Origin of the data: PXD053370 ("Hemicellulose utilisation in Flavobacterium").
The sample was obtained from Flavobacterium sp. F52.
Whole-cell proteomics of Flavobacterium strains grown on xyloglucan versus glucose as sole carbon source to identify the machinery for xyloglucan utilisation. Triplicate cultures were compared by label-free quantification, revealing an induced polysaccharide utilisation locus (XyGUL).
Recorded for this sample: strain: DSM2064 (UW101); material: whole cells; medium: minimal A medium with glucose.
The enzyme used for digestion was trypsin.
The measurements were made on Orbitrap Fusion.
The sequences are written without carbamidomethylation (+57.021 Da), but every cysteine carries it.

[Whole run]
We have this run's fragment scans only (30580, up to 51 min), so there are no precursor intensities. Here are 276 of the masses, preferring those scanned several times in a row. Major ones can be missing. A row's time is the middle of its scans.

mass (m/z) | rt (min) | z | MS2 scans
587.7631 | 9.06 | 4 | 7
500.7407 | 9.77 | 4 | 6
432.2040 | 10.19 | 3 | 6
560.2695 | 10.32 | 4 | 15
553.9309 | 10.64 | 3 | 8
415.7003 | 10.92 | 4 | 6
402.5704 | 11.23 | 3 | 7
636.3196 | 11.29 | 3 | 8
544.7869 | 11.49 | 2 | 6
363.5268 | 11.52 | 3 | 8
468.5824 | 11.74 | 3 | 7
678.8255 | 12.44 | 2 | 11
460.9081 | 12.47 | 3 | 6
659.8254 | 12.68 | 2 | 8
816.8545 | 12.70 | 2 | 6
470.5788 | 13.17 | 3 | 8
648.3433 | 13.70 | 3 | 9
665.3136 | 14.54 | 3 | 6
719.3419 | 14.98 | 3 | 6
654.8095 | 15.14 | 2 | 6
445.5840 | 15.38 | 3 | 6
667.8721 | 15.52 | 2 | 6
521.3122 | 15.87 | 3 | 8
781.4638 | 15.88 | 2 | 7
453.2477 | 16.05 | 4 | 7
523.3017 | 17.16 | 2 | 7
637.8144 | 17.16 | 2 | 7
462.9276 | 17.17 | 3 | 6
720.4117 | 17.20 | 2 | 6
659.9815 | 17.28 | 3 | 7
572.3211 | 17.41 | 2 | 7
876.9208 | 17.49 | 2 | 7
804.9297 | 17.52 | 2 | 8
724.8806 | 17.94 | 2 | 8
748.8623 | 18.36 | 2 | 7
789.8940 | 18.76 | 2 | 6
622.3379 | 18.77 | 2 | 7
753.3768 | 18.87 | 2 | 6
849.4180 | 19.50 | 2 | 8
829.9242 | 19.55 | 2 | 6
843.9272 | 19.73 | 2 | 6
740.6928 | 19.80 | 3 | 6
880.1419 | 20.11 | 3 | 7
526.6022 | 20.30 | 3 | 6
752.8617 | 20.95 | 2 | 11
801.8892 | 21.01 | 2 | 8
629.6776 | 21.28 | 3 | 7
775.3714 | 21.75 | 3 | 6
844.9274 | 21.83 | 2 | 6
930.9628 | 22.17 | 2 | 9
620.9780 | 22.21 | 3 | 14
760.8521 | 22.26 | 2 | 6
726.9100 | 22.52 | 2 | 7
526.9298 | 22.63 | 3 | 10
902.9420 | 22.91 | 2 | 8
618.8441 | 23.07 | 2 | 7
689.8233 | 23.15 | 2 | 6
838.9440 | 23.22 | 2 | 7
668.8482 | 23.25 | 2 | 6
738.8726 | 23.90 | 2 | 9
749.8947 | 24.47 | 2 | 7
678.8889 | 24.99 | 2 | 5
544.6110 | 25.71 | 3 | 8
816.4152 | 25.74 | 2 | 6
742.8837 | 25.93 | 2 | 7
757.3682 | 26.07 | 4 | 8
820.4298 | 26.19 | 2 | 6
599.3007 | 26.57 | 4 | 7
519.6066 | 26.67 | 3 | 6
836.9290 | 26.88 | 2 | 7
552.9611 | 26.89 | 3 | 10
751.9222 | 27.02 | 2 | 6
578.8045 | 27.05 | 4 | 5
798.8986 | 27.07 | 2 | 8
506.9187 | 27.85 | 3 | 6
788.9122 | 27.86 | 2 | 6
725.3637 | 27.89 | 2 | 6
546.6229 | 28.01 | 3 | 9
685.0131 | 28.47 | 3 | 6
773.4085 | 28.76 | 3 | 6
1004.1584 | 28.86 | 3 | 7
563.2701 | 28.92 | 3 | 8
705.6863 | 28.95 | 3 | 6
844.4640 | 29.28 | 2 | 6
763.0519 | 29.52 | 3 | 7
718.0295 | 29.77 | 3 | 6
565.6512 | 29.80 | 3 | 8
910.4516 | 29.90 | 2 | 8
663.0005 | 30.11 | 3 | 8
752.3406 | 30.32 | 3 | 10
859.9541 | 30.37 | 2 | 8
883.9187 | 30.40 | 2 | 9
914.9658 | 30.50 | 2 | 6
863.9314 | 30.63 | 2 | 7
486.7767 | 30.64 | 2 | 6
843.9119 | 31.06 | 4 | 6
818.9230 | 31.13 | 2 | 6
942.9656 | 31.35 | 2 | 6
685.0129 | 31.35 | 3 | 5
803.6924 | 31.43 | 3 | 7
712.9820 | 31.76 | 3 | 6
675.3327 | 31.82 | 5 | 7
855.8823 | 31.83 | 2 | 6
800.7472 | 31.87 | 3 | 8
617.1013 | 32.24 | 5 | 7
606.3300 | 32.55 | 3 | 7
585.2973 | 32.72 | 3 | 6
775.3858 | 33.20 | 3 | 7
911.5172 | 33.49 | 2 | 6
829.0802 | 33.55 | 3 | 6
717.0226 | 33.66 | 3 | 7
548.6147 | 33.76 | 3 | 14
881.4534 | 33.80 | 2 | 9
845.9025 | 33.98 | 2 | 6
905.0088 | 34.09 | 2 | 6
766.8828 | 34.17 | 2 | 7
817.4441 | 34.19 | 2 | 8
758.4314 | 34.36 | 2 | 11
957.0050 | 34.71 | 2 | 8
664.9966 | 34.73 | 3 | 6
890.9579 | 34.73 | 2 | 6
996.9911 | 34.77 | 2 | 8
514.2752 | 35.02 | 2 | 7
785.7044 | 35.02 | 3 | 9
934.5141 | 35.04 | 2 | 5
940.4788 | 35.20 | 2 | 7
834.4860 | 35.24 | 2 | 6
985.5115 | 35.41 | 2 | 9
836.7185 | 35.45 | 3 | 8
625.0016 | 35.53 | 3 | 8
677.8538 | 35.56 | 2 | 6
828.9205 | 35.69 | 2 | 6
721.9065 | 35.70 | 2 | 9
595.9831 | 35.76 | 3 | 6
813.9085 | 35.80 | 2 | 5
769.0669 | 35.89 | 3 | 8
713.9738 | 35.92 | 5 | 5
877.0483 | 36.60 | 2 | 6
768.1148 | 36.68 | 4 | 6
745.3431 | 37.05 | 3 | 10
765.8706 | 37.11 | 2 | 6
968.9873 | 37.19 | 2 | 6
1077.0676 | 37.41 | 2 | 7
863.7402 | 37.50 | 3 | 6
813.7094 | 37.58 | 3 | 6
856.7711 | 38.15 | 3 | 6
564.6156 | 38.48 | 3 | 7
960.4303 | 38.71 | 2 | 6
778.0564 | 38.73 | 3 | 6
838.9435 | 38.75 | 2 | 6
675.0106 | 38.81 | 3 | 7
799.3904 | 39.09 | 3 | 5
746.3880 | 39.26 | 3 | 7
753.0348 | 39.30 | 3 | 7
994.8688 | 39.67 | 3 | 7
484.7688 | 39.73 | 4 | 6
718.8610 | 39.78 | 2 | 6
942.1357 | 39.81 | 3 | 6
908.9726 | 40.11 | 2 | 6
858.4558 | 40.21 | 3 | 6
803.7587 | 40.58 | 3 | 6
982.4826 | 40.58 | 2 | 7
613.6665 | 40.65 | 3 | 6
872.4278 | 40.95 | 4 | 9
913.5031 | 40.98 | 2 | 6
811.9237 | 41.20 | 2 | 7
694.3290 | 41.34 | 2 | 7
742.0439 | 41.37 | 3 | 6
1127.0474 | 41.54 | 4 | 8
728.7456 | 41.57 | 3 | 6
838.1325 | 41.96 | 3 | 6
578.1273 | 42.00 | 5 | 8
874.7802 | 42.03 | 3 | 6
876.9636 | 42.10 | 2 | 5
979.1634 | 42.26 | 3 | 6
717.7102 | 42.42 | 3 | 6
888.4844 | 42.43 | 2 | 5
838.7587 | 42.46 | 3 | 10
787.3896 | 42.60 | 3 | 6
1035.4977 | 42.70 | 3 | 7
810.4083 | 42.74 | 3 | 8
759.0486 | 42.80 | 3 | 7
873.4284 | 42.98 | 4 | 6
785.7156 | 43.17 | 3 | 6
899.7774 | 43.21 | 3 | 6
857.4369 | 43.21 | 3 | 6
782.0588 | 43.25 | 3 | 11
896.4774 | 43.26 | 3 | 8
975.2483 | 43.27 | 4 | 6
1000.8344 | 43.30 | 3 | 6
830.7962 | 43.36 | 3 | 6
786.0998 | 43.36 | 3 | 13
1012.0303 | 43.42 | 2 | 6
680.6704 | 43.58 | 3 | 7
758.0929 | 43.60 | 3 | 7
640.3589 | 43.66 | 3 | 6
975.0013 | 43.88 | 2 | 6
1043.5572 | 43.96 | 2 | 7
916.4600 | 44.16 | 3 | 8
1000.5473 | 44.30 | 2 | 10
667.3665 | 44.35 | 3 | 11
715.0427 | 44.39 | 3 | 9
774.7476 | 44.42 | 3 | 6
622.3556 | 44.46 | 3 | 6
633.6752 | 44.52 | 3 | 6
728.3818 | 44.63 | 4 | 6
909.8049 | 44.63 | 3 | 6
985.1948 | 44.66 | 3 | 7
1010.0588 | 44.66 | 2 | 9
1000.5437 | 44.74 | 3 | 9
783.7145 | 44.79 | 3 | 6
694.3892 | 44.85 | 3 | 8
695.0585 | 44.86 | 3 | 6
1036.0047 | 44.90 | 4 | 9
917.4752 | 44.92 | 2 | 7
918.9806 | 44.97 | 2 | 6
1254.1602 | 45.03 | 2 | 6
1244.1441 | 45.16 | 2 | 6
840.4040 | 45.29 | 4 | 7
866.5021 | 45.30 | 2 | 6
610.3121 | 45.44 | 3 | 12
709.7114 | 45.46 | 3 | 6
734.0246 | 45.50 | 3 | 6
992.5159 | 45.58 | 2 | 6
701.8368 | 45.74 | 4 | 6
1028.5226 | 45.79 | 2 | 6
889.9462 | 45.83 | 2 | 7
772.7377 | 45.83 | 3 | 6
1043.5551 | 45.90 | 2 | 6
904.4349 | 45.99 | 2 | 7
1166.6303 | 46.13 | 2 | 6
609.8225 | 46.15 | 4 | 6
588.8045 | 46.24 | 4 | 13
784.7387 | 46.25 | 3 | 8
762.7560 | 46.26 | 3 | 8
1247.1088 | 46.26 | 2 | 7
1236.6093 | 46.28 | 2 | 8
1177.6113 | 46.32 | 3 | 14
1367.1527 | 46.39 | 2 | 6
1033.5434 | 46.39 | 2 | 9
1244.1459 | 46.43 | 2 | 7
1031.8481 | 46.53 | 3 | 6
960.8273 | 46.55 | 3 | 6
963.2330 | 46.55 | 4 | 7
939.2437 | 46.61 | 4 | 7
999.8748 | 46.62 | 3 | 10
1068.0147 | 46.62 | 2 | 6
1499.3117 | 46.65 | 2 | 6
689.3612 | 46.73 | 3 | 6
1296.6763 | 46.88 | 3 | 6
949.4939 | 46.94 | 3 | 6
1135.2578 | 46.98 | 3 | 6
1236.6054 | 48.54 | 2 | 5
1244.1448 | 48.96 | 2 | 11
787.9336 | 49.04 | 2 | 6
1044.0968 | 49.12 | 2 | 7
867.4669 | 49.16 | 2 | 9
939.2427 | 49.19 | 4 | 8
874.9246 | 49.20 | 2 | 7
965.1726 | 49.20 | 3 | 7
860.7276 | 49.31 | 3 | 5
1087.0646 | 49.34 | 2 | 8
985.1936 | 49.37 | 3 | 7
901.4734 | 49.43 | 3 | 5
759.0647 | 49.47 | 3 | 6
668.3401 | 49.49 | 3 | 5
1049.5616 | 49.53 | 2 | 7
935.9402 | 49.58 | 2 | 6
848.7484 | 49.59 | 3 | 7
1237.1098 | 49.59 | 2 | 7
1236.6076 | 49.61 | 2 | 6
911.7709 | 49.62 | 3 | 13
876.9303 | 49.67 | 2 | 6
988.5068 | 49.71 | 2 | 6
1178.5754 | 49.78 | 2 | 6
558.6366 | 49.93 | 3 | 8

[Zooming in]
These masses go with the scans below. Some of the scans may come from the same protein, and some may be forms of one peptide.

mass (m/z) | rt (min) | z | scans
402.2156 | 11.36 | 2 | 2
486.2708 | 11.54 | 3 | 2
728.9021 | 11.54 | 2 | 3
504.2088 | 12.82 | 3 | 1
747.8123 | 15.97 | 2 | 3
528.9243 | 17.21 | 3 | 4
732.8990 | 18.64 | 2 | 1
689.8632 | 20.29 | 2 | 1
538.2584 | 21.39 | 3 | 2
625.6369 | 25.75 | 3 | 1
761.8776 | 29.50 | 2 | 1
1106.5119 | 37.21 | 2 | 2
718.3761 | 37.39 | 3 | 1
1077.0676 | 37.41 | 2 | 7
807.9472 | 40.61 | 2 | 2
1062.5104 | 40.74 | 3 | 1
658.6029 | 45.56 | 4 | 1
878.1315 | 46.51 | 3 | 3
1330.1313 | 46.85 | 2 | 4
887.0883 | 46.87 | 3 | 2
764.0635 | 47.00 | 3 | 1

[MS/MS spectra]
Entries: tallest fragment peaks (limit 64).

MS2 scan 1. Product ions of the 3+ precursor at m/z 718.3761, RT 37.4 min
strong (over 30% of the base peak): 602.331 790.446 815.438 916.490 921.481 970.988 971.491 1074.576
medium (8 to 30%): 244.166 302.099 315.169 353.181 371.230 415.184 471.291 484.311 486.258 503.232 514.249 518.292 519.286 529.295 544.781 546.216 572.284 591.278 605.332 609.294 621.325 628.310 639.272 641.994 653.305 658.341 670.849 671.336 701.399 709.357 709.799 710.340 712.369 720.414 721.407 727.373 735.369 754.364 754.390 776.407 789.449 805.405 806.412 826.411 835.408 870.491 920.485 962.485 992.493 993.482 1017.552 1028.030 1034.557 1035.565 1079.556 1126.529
Ion assignments:
971.491  y17^2+ 13C
970.988  y17^2+
602.331  y5
815.438  y7
916.490  y8
1074.576  b10
701.399  y6
776.407  b14^2+
244.166  y2
484.311  b5
962.485  y17-NH3^2+
371.230  b4
1079.556  y9
870.491  b8
826.411  y14-H2O^2+
471.291  y4
1017.552  b9
835.408  y14^2+
712.369  prec-H2O^3+
Plausible peptides:
#1 VISALKEEFGYTNVMQVPK (0.99)
Likely co-fragmented peptide: VDGELMASLGNSIK, charge 2, m/z 717.36; its peaks: b5 514.249, y5 518.292, y8 789.449, y9 920.485

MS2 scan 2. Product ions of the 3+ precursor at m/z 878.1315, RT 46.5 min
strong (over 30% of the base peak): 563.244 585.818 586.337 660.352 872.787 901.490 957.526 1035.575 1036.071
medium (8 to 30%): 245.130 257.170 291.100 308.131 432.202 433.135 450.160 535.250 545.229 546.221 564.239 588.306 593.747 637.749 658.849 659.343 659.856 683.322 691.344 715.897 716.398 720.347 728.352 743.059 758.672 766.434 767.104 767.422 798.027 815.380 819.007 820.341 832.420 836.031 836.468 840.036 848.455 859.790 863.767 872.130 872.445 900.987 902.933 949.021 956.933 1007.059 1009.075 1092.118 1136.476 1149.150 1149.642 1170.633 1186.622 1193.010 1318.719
Ion assignments:
1036.071  y18^2+ 13C
1035.575  y18^2+
957.526  y16^2+
585.818  y10^2+
872.787  prec-NH3^3+ 13C
563.244  b5
901.490  y15^2+ 13C
546.221  b5-NH3
1092.118  y19^2+
872.130  prec-H2O^3+
535.250  a5
450.160  b4
433.135  b4-NH3
1149.642  y20^2+ 13C
900.987  y15^2+
545.229  b5-H2O
872.445  prec-NH3^3+
715.897  y12^2+
716.398  y12^2+ 13C
836.468  y14^2+
832.420  b8
1007.059  y17^2+
683.322  int. PEIDID
949.021  y16-NH3^2+
245.130  int. FP
1170.633  y10
1149.150  y20^2+
1186.622  b21^2+
Plausible peptides:
#1 GN[+0.9840]YNLGVLEQIIFPEIDIDKVNK (0.80)
#2 GNYN[+0.9840]LGVLEQIIFPEIDIDKVNK (0.15)
The fragments leave the site open.

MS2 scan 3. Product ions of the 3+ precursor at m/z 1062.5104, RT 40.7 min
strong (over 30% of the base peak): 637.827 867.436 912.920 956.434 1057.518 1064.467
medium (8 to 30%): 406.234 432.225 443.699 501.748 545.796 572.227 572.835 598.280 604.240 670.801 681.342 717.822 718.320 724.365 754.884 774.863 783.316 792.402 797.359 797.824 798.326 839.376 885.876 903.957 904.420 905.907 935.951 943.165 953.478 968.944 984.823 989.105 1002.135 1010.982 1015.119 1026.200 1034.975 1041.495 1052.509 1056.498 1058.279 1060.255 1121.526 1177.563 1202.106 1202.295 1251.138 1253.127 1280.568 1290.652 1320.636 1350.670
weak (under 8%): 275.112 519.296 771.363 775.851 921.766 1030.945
Ion assignments:
867.436  y15^2+
637.827  y11^2+
956.434  b18^2+
912.920  b17^2+
718.320  b14-NH3^2+
1056.498  prec-H2O^3+
681.342  y12^2+
839.376  b16^2+
953.478  y17^2+
501.748  b10^2+
717.822  b14-H2O^2+
904.420  b17-NH3^2+
792.402  y6
1010.982  y18^2+
1177.563  y21^2+
1320.636  y24^2+
754.884  y13^2+
1280.568  b12
519.296  y4
Plausible peptides:
#1 TTNKTDGNLGYDTAPQFSPTGNLSWLQMK (0.90)

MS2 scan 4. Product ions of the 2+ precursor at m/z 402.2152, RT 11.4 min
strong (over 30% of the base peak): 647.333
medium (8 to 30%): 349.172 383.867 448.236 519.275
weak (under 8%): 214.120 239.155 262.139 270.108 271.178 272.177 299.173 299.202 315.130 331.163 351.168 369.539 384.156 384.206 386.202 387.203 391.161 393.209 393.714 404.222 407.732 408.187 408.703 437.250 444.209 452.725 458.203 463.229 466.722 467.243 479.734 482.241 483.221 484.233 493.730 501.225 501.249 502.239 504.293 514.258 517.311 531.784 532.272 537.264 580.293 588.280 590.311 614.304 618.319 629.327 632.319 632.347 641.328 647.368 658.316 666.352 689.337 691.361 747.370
Ion assignments:
647.333  y7
519.275  y5
349.172  y3
448.236  y4
590.311  y6
262.139  y2
629.327  y7-H2O
393.209  prec-H2O^2+
214.120  b3
331.163  y3-H2O
437.250  b6-H2O
Plausible peptides:
#1 GVGAAVSDK (0.99)

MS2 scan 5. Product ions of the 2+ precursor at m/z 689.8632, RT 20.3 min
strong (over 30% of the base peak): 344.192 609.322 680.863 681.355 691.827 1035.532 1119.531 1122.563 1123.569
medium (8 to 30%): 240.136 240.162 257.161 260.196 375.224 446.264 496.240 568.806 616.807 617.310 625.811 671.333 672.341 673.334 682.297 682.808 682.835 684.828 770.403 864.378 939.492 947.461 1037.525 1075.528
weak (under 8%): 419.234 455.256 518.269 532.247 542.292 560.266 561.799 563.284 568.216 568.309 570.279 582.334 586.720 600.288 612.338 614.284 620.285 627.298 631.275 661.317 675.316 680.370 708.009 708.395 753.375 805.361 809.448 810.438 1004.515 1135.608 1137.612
Ion assignments:
681.355  prec-NH3^2+
680.863  prec-H2O^2+
1123.569  y10 13C
1122.563  y10
1119.531  b10
1035.532  y9
609.322  y5
344.192  b3
617.310  y11-NH3^2+
770.403  b7
240.136  b2-NH3
625.811  y11^2+
446.264  y4
375.224  y3
616.807  b11^2+
260.196  y2
671.333  b6
257.161  b2
1004.515  b9
542.292  a5
661.317  int. PETVYA
809.448  y7
560.266  b10^2+
708.395  y6
753.375  b7-NH3
570.279  b5
518.269  y9^2+
Plausible peptides:
#1 KQSPETVYADLK (0.99)

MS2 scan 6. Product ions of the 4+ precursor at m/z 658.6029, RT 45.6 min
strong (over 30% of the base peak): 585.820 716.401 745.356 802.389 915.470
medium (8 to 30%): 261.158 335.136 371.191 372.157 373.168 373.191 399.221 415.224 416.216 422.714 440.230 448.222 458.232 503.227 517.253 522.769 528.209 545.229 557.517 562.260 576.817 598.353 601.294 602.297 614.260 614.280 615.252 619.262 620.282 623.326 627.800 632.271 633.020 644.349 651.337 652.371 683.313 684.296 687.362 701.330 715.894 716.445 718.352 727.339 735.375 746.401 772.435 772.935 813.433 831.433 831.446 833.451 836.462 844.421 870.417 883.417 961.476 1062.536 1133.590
Ion assignments:
585.820  y10^2+
716.401  y12^2+ 13C
715.894  y12^2+
831.433  b8
772.935  y13^2+ 13C
718.352  b7
261.158  y2
371.191  int. LEQ
562.260  b5
831.446  y7
576.817  y10-H2O^2+
772.435  y13^2+
335.136  b3
399.221  int. GVLE
701.330  b7-NH3
545.229  b5-NH3
644.349  y22^4+
813.433  b8-H2O
836.462  y14^2+
Plausible peptides:
#1 GNYNLGVLEQIIFPEIDIDKVNK (0.90)

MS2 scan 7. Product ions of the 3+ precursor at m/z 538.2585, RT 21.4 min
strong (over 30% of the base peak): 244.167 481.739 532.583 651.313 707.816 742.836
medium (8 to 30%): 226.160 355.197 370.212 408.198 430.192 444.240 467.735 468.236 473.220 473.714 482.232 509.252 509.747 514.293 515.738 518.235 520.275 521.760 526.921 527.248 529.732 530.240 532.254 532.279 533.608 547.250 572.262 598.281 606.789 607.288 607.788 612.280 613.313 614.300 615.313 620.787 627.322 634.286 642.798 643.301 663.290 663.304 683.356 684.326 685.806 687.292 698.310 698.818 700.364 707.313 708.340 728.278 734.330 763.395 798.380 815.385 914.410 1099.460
Ion assignments:
532.583  prec-NH3^3+
742.836  y13^2+
244.167  y2
651.313  y5
481.739  b9^2+
520.275  y4
643.301  y11^2+ 13C
698.818  y12-NH3^2+
798.380  y6
408.198  b8^2+
698.310  y12-H2O^2+
614.300  y10^2+
634.286  y5-NH3
547.250  b10^2+
514.293  b5
707.313  y12^2+
700.364  b7
355.197  y3-H2O
642.798  y11^2+
532.254  prec-H2O^3+
620.787  b11^2+
734.330  y13-NH3^2+
473.220  b9-NH3^2+
612.280  b11-NH3^2+
1099.460  y9
430.192  int. KGED
815.385  b8
Plausible peptides:
#1 KAEGKGEDFMFEPK (0.99)

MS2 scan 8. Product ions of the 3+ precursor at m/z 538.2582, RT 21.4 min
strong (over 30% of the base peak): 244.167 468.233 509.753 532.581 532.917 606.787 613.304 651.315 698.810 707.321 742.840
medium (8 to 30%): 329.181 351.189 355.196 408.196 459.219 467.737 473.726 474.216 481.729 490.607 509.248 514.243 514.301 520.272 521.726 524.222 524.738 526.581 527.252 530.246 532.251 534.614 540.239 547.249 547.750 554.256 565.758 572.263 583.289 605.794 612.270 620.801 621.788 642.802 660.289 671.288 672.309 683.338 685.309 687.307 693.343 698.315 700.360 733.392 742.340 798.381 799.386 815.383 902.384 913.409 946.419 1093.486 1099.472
The same precursor as scan 7 and at about the same time. Shared peaks include scan 7's y2, y4, y5, y6, y9, y11^2+, y12^2+ and y13^2+.
Ion assignments:
532.917  prec-NH3^3+ 13C
532.581  prec-NH3^3+
742.840  y13^2+
244.167  y2
707.321  y12^2+
651.315  y5
698.810  y12-NH3^2+
642.802  y11^2+
520.272  y4
698.315  y12-H2O^2+
547.750  b10^2+ 13C
521.726  y8^2+
685.309  b12^2+
913.409  y7
481.729  b9^2+
798.381  y6
547.249  b10^2+
532.251  prec-H2O^3+
1099.472  y9
815.383  b8
355.196  y3-H2O
1093.486  b10
683.338  b7-NH3
700.360  b7
514.301  b5
408.196  b8^2+
329.181  b3
612.270  b11-NH3^2+
Plausible peptides:
#1 KAEGKGEDFMFEPK (0.99)

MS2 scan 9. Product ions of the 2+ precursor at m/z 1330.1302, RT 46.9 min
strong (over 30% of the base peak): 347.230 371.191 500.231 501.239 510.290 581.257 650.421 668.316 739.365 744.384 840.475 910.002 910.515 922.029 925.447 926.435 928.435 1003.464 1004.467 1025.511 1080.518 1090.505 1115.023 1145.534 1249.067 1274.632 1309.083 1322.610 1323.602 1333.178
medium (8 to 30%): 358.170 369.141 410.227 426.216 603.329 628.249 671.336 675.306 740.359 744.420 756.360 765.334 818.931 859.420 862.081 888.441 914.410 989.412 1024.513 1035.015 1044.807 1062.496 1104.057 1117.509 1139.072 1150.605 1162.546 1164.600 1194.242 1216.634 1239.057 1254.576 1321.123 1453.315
Ion assignments:
739.365  b8
1080.518  y20^2+
500.231  b5
510.290  y4
1003.464  y9
347.230  y3
925.447  b9
744.384  y6
371.191  b4
928.435  y8-H2O
1274.632  y12
1090.505  y10
668.316  b7
1321.123  prec-H2O^2+
1254.576  b12
426.216  int. PAAW
859.420  y7
1024.513  b10
Plausible peptides:
#1 AEGLEPAAWVTEMLASGSDSFYTVK (0.99)

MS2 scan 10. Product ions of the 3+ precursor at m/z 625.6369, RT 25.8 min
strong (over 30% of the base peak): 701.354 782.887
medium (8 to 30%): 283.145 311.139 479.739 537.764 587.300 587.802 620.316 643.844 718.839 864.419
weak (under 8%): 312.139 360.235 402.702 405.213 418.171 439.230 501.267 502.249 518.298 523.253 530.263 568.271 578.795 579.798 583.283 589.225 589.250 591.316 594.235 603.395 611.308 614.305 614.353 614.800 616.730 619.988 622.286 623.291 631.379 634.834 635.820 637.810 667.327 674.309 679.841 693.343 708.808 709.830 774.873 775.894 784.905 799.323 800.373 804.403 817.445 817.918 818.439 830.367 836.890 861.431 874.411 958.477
Ion assignments:
782.887  y13^2+
701.354  y12^2+
864.419  y14^2+
587.802  y10^2+ 13C
283.145  a2
643.844  y11^2+
587.300  y10^2+
537.764  y9^2+
311.139  b2
589.225  b4
502.249  y8^2+
360.235  y3
578.795  y10-NH3^2+
634.834  y11-H2O^2+
Plausible peptides:
#1 FYYDIVAERENN[+0.9840]GRK (0.95)

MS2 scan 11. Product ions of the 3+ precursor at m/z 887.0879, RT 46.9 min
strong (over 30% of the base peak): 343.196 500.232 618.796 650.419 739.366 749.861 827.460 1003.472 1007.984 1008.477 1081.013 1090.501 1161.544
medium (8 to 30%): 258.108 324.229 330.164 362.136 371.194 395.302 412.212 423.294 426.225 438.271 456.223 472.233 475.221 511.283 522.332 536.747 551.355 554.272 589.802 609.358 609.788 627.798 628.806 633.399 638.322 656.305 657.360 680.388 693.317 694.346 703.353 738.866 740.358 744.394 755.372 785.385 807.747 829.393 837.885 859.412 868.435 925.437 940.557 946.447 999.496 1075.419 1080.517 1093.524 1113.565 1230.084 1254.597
Same neutral mass as scan 9, at another charge and at about the same time. The peaks in common include that scan's b8, b9, b12, y6, y7, y9, y10 and y20^2+.
Ion assignments:
1003.472  y9
1090.501  y10
500.232  b5
1161.544  y11
1081.013  y20^2+ 13C
343.196  a4
739.366  b8
628.806  y12-H2O^2+
946.447  y8
1254.597  b12
1080.517  y20^2+
657.360  y5
371.194  b4
536.747  y10-H2O^2+
362.136  int. TEM
859.412  y7
258.108  b3
925.437  b9
1230.084  y23^2+
744.394  y6
330.164  int. VTE
475.221  int. TEML
Plausible peptides:
#1 AEGLEPAAWVTEMLASGSDSFYTVK (0.99)

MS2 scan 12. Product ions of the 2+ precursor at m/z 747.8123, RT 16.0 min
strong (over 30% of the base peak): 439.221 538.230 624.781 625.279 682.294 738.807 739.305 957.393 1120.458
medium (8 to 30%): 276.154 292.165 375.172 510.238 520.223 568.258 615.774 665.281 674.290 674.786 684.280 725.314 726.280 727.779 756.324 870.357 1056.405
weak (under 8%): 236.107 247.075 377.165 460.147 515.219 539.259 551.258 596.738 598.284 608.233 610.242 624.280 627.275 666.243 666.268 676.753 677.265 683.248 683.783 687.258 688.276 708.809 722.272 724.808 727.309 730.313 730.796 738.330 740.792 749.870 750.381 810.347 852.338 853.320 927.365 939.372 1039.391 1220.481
Ion assignments:
625.279  y5
739.305  b6
624.781  y10^2+
738.807  prec-H2O^2+
1120.458  y9
538.230  b4
957.393  y8
682.294  y11^2+
439.221  y3
870.357  b7
292.165  int. KY
1056.405  b9
674.290  b11^2+
375.172  b3
276.154  y2
568.258  y4
615.774  y10-H2O^2+
665.281  b11-H2O^2+
756.324  y6
520.223  b4-H2O
510.238  a4
1039.391  b9-NH3
247.075  b2
927.365  b8
852.338  b7-H2O
853.320  b7-NH3
608.233  b5-NH3
939.372  y8-H2O
722.272  b6-NH3
610.242  b10^2+
Plausible peptides:
#1 MDKYSNMGEYKE (0.99)

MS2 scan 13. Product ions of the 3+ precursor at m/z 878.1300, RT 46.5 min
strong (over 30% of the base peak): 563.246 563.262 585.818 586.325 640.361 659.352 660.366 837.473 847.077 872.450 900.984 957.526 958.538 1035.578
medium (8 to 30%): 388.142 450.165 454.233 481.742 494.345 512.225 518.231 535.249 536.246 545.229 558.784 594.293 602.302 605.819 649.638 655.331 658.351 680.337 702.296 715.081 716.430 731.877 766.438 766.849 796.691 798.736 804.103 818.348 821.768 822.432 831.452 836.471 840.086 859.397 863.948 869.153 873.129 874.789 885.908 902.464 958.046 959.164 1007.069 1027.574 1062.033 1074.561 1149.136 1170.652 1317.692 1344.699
Against scan 6, this peptide measures about 0.99 Da heavier. The peaks in common include that scan's y7, y10^2+ and y14^2+. Moved by the same mass: scan 6's b5 to 563.246.
Ion assignments:
659.352  y11^2+
563.246  b5
1035.578  y18^2+
872.450  prec-NH3^3+
586.325  y5-NH3
900.984  y15^2+
957.526  y16^2+
585.818  y10^2+
1007.069  y17^2+
450.165  b4
702.296  b7-NH3
1149.136  y20^2+
535.249  a5
1170.652  y10
836.471  y14^2+
831.452  y7
1317.692  y11
716.430  y6
545.229  b5-H2O
Plausible peptides:
#1 GN[+0.9840]YNLGVLEQIIFPEIDIDKVNK (0.85)
#2 GNYN[+0.9840]LGVLEQIIFPEIDIDKVNK (0.10)
The fragments leave the site open.

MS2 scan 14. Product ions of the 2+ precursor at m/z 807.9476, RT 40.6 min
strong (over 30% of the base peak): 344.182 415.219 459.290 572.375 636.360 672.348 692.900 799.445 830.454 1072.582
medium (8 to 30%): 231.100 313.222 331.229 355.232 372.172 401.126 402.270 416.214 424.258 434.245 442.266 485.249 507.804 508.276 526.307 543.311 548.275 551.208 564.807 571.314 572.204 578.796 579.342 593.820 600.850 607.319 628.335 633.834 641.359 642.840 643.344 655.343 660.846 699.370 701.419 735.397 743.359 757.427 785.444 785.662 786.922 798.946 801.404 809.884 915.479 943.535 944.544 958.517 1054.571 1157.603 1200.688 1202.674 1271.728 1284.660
Ion assignments:
692.900  y13^2+
672.348  b6
1072.582  y10
636.360  y12^2+
344.182  b3
415.219  b4
572.375  y6
830.454  y8
459.290  y5
799.445  prec-NH3^2+
944.544  y9 13C
785.444  b7
798.946  prec-H2O^2+
607.319  b11^2+
943.535  y9
231.100  b2
600.850  y11^2+
701.419  y7
757.427  y14^2+
1200.688  y11
543.311  b5
331.229  y3
1054.571  y10-H2O
1271.728  y12
633.834  b12-H2O^2+
355.232  int. IGAL
313.222  y3-H2O
699.370  b13^2+
642.840  b12^2+
372.172  int. ELE
1284.660  b12
402.270  y4
442.266  y5-NH3
Plausible peptides:
#1 TEIAKELEEIGALAK (0.99)

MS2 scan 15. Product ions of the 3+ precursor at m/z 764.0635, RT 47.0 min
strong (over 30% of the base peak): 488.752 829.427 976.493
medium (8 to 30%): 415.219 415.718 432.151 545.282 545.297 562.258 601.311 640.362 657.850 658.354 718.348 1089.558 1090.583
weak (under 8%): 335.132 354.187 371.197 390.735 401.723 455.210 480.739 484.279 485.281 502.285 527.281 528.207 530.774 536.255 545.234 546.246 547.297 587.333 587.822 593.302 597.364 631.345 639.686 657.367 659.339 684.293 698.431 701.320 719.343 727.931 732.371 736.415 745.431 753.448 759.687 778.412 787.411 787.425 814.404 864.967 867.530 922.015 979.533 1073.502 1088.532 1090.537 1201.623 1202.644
Compared with scan 6, this peptide measures about 341.21 Da lighter. Recurring here: scan 6's b3, b5 and b7. Moved by the same mass, divided by the ion's charge: scan 6's y10^2+ to 415.219 (y7^2+ here), y12^2+ to 545.297 (y9^2+ here).
Ion assignments:
829.427  y7
976.493  y8
488.752  y8^2+
415.718  y7^2+ 13C
415.219  y7^2+
562.258  b5
718.348  b7
545.297  y9^2+
432.151  b4-NH3
1088.532  b10
701.320  b7-NH3
732.371  y6
1202.644  y10
814.404  b8-NH3
778.412  y13-NH3^2+
545.234  b5-NH3
335.132  b3
864.967  y15^2+
1201.623  b11
455.210  int. PEID
Plausible peptides:
#1 GNYNLGVLEQIIFPEIDIDK (0.90)

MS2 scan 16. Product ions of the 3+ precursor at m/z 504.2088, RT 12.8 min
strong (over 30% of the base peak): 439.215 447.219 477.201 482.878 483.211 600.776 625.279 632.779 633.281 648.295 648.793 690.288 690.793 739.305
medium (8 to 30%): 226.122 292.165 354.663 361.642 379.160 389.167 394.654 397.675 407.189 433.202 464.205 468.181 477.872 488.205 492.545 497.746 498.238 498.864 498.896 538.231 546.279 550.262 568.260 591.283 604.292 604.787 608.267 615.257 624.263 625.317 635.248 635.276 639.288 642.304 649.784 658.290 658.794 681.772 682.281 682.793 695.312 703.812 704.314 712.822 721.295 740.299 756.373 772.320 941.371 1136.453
Compared with scan 12, the neutral mass is about 15.99 Da heavier. The peaks in common include that scan's b4, b6, y3, y4 and y5. Moved by the same mass, divided by the ion's charge: scan 12's b11^2+ to 682.281, y6 to 772.320, y9 to 1136.453, y10^2+ to 632.779, y11^2+ to 690.288.
Ion assignments:
625.279  y5
690.793  y11^2+ 13C
690.288  y11^2+
439.215  y3
739.305  b6
633.281  y10^2+ 13C
600.776  y10-CH4SO^2+
632.779  y10^2+
482.878  prec-CH4SO^3+
772.320  y6
361.642  b6-NH3^2+
568.260  y4
682.281  b11^2+
681.772  y11-NH3^2+
658.794  y11-CH4SO^2+ 13C
658.290  y11-CH4SO^2+
538.231  b4
721.295  b6-H2O
407.189  int. DKY
1136.453  y9
624.263  y10-NH3^2+
Plausible peptides:
#1 MDKYSNM[+15.9949]GEYKE (0.99)

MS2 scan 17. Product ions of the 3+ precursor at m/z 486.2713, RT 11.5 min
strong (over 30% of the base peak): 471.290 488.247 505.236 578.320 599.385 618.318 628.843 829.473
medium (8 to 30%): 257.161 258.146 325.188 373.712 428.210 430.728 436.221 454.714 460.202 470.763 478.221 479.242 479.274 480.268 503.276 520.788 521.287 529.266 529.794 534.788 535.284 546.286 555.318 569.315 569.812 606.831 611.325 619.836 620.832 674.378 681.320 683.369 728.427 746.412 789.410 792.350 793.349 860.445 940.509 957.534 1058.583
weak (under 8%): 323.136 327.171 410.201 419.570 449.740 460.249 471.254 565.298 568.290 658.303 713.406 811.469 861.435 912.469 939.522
Ion assignments:
578.320  y10^2+
628.843  y11^2+
471.290  y4
829.473  y7
599.385  y5
619.836  y11-H2O^2+
728.427  y6
529.794  y9^2+
258.146  y2-NH3
1058.583  y9
957.534  y8
569.812  y10-NH3^2+
940.509  y8-NH3
569.315  y10-H2O^2+
428.210  int. TPTQ
520.788  y9-H2O^2+
325.188  int. PVQ
257.161  y2-H2O
460.202  int. TQTE
479.274  y8^2+
480.268  prec-H2O^3+
811.469  y7-H2O
939.522  y8-H2O
Plausible peptides:
#1 TVTPTQTEKPVQK (0.99)

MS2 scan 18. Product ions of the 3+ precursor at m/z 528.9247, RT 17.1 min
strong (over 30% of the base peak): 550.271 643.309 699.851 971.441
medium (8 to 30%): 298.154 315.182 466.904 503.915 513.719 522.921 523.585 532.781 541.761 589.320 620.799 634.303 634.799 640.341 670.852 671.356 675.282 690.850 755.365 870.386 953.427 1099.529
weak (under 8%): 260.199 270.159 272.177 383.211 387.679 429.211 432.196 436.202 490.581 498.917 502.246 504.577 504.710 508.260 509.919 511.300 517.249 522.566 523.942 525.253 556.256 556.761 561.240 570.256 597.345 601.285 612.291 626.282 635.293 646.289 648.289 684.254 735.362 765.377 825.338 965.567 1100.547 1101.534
Ion assignments:
643.309  y10^2+
699.851  y11^2+
550.271  y9^2+
971.441  y8
634.799  y10-NH3^2+
466.904  y11^3+
870.386  y7
755.365  y6
522.921  prec-H2O^3+
640.341  y5
634.303  y10-H2O^2+
690.850  y11-H2O^2+
315.182  int. WK
541.761  y9-NH3^2+
1099.529  y9
953.427  y8-H2O
509.919  y12^3+
260.199  y2
429.211  y10^3+
511.300  y4
Plausible peptides:
#1 GEIWKTDDENHIK (0.99)

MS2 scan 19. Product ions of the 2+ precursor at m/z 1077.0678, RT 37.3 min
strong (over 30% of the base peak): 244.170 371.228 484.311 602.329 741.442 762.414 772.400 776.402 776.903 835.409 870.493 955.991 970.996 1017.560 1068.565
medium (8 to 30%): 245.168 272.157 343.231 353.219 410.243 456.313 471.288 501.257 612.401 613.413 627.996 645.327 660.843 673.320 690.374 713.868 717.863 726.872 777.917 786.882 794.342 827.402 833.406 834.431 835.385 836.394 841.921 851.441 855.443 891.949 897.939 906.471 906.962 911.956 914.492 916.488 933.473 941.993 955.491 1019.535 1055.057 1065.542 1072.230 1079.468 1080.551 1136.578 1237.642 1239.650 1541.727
The same neutral mass as scan 1, in a different charge state and at about the same time. Recurring here: that scan's b9, b14^2+, y2, y4, y5, y8, y14^2+ and y17^2+.
Ion assignments:
776.903  b14^2+ 13C
870.493  b8
741.442  b7
371.228  b4
776.402  b14^2+
244.170  y2
1068.565  prec-NH3^2+
970.996  y17^2+
602.329  y5
1017.560  b9
484.311  b5
835.409  y14^2+
726.872  b13^2+
343.231  y3
660.843  b12-H2O^2+
471.288  y4
955.491  b17^2+
916.488  y8
1541.727  y13
612.401  b6
891.949  y15^2+
841.921  b15^2+
272.157  int. ISA
353.219  b4-H2O
1136.578  y10
1237.642  b11
717.863  b13-H2O^2+
456.313  a5
833.406  b15-NH3^2+
Plausible peptides:
#1 VISALKEEFGYTNVMQVPK (0.99)

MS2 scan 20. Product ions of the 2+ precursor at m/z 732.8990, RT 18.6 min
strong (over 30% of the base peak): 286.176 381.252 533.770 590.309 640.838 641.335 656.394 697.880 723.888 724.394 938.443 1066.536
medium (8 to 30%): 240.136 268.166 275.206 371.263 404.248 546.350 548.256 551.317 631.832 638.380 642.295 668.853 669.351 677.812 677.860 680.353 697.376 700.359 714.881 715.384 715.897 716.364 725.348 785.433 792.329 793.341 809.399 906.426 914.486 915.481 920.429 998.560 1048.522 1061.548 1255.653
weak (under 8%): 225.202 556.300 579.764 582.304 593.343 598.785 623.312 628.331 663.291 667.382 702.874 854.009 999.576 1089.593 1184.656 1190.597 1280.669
Ion assignments:
938.443  y7
724.394  prec-NH3^2+
723.888  prec-H2O^2+
641.335  y10^2+ 13C
640.838  y10^2+
286.176  b3
381.252  b4-H2O
590.309  y9^2+
1066.536  y8
533.770  y8^2+
656.394  b6
809.399  y6
785.433  b7
680.353  y5
631.832  y10-H2O^2+
697.376  y11^2+
920.429  y7-H2O
268.166  b3-H2O
1048.522  y8-H2O
914.486  b8
1061.548  b9
551.317  y4
638.380  b6-H2O
275.206  y2
404.248  y3
1190.597  b10
1280.669  y10
Plausible peptides:
#1 ALTLKEEEFEKK (0.99)

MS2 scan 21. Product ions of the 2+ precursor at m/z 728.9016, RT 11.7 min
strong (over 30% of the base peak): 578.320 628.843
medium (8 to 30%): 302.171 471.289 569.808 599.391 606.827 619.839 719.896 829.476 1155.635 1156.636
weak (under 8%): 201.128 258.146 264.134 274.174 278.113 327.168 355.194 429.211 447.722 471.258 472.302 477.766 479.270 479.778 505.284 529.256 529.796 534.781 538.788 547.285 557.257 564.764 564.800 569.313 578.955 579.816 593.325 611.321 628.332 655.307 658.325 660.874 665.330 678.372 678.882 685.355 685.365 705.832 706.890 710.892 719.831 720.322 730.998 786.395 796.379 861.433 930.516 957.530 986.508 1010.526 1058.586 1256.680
Same neutral mass as scan 17, at another charge and at about the same time. Recurring here: that scan's y5, y7, y8, y8^2+, y9, y9^2+, y10^2+ and y11^2+.
Ion assignments:
578.320  y10^2+
628.843  y11^2+
829.476  y7
471.289  y4
719.896  prec-H2O^2+
569.808  y10-NH3^2+
619.839  y11-H2O^2+
302.171  b3
599.391  y5
1155.635  y10
569.313  y10-H2O^2+
1256.680  y11
529.796  y9^2+
678.372  y12^2+
258.146  y2-NH3
957.530  y8
327.168  int. PTQ
1058.586  y9
986.508  b9
274.174  a3
628.332  b6
557.257  int. PTQTE
355.194  int. EKP
479.270  y8^2+
Plausible peptides:
#1 TVTPTQTEKPVQK (0.99)

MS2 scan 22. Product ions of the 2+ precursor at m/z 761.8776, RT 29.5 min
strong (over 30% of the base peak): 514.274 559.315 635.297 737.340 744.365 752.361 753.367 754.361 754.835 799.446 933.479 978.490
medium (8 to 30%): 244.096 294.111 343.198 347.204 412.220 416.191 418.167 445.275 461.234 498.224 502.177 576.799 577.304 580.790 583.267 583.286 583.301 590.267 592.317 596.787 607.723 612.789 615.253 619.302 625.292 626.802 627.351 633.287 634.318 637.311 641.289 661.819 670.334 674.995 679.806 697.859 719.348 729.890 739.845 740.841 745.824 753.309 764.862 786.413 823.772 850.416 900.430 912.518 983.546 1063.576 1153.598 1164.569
Ion assignments:
753.367  prec-NH3^2+
737.340  y6
933.479  b7
978.490  y8
461.234  y4
850.416  y7
1164.569  y9
719.348  y6-H2O
590.267  y5
786.413  b6
416.191  int. TWQ
Plausible peptides:
#1 KETWQIFENEAK (0.85)
#2 KETWQLFENEAK (0.15)
The I/L forms fit the peaks equally well.

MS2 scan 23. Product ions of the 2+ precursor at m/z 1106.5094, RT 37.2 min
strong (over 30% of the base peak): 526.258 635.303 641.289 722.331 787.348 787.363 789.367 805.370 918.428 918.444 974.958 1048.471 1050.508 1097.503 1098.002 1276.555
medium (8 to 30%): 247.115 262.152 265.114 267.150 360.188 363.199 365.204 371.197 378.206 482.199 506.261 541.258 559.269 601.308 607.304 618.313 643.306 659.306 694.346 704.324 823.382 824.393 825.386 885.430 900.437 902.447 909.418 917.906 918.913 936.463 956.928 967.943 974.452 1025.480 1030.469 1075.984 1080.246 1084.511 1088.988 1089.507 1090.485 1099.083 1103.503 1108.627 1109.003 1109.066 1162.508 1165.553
Ion assignments:
1048.471  y8
1098.002  prec-NH3^2+
641.289  y5
635.303  b5
526.258  y4
918.444  b8-H2O
974.958  y16^2+ 13C
1097.503  prec-H2O^2+
1050.508  b9
805.370  b7-H2O
722.331  b6
789.367  y13^2+
1276.555  y10
363.199  y3
506.261  b4
974.452  y16^2+
360.188  b3-H2O
1162.508  y9
262.152  y2
936.463  b8
823.382  b7
704.324  b6-H2O
917.906  y15^2+
378.206  b3
909.418  y15-NH3^2+
1030.469  y8-H2O
607.304  a5
265.114  b2
Plausible peptides:
#1 YTIQESTINNPYFDYTSR (0.99)

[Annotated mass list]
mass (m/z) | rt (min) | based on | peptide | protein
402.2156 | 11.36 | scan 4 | GVGAAVSDK | rplE
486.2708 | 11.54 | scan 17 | TVTPTQTEKPVQK | -
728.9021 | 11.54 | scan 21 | TVTPTQTEKPVQK | -
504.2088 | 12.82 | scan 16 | MDKYSNM[+15.9949]GEYKE | -
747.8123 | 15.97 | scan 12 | MDKYSNMGEYKE | -
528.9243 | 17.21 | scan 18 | GEIWKTDDENHIK | -
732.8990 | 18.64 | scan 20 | ALTLKEEEFEKK | -
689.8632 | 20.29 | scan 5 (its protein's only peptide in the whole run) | KQSPETVYADLK | Efflux transporter, RND family, MFP subunit (A0A444VW40) (rests on one peptide)
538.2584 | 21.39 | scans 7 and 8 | KAEGKGEDFMFEPK | -
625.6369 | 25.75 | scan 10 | FYYDIVAERENN[+0.9840]GRK | -
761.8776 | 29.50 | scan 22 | KETWQIFENEAK | rfaQ
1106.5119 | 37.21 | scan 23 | YTIQESTINNPYFDYTSR | -
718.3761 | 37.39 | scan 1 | VISALKEEFGYTNVMQVPK | rplE
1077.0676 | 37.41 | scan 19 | VISALKEEFGYTNVMQVPK | rplE
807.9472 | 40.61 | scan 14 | TEIAKELEEIGALAK | -
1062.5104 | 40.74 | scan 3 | TTNKTDGNLGYDTAPQFSPTGNLSWLQMK | -
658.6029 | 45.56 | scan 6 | GNYNLGVLEQIIFPEIDIDKVNK | rplE
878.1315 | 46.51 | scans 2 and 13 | GN[+0.9840]YNLGVLEQIIFPEIDIDKVNK (site uncertain) | rplE
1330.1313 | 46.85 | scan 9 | AEGLEPAAWVTEMLASGSDSFYTVK | -
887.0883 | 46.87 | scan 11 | AEGLEPAAWVTEMLASGSDSFYTVK | -
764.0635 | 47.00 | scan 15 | GNYNLGVLEQIIFPEIDIDK | rplE

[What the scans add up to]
- Scans 1, 2, 4, 6, 13, 15 and 19: 4 peptides of Large ribosomal subunit protein uL5 (rplE, A0A1G5J8I3, Flavobacterium anhuiense). These scans cover residues 15-33, 42-50 and 129-151 of its 183 residues.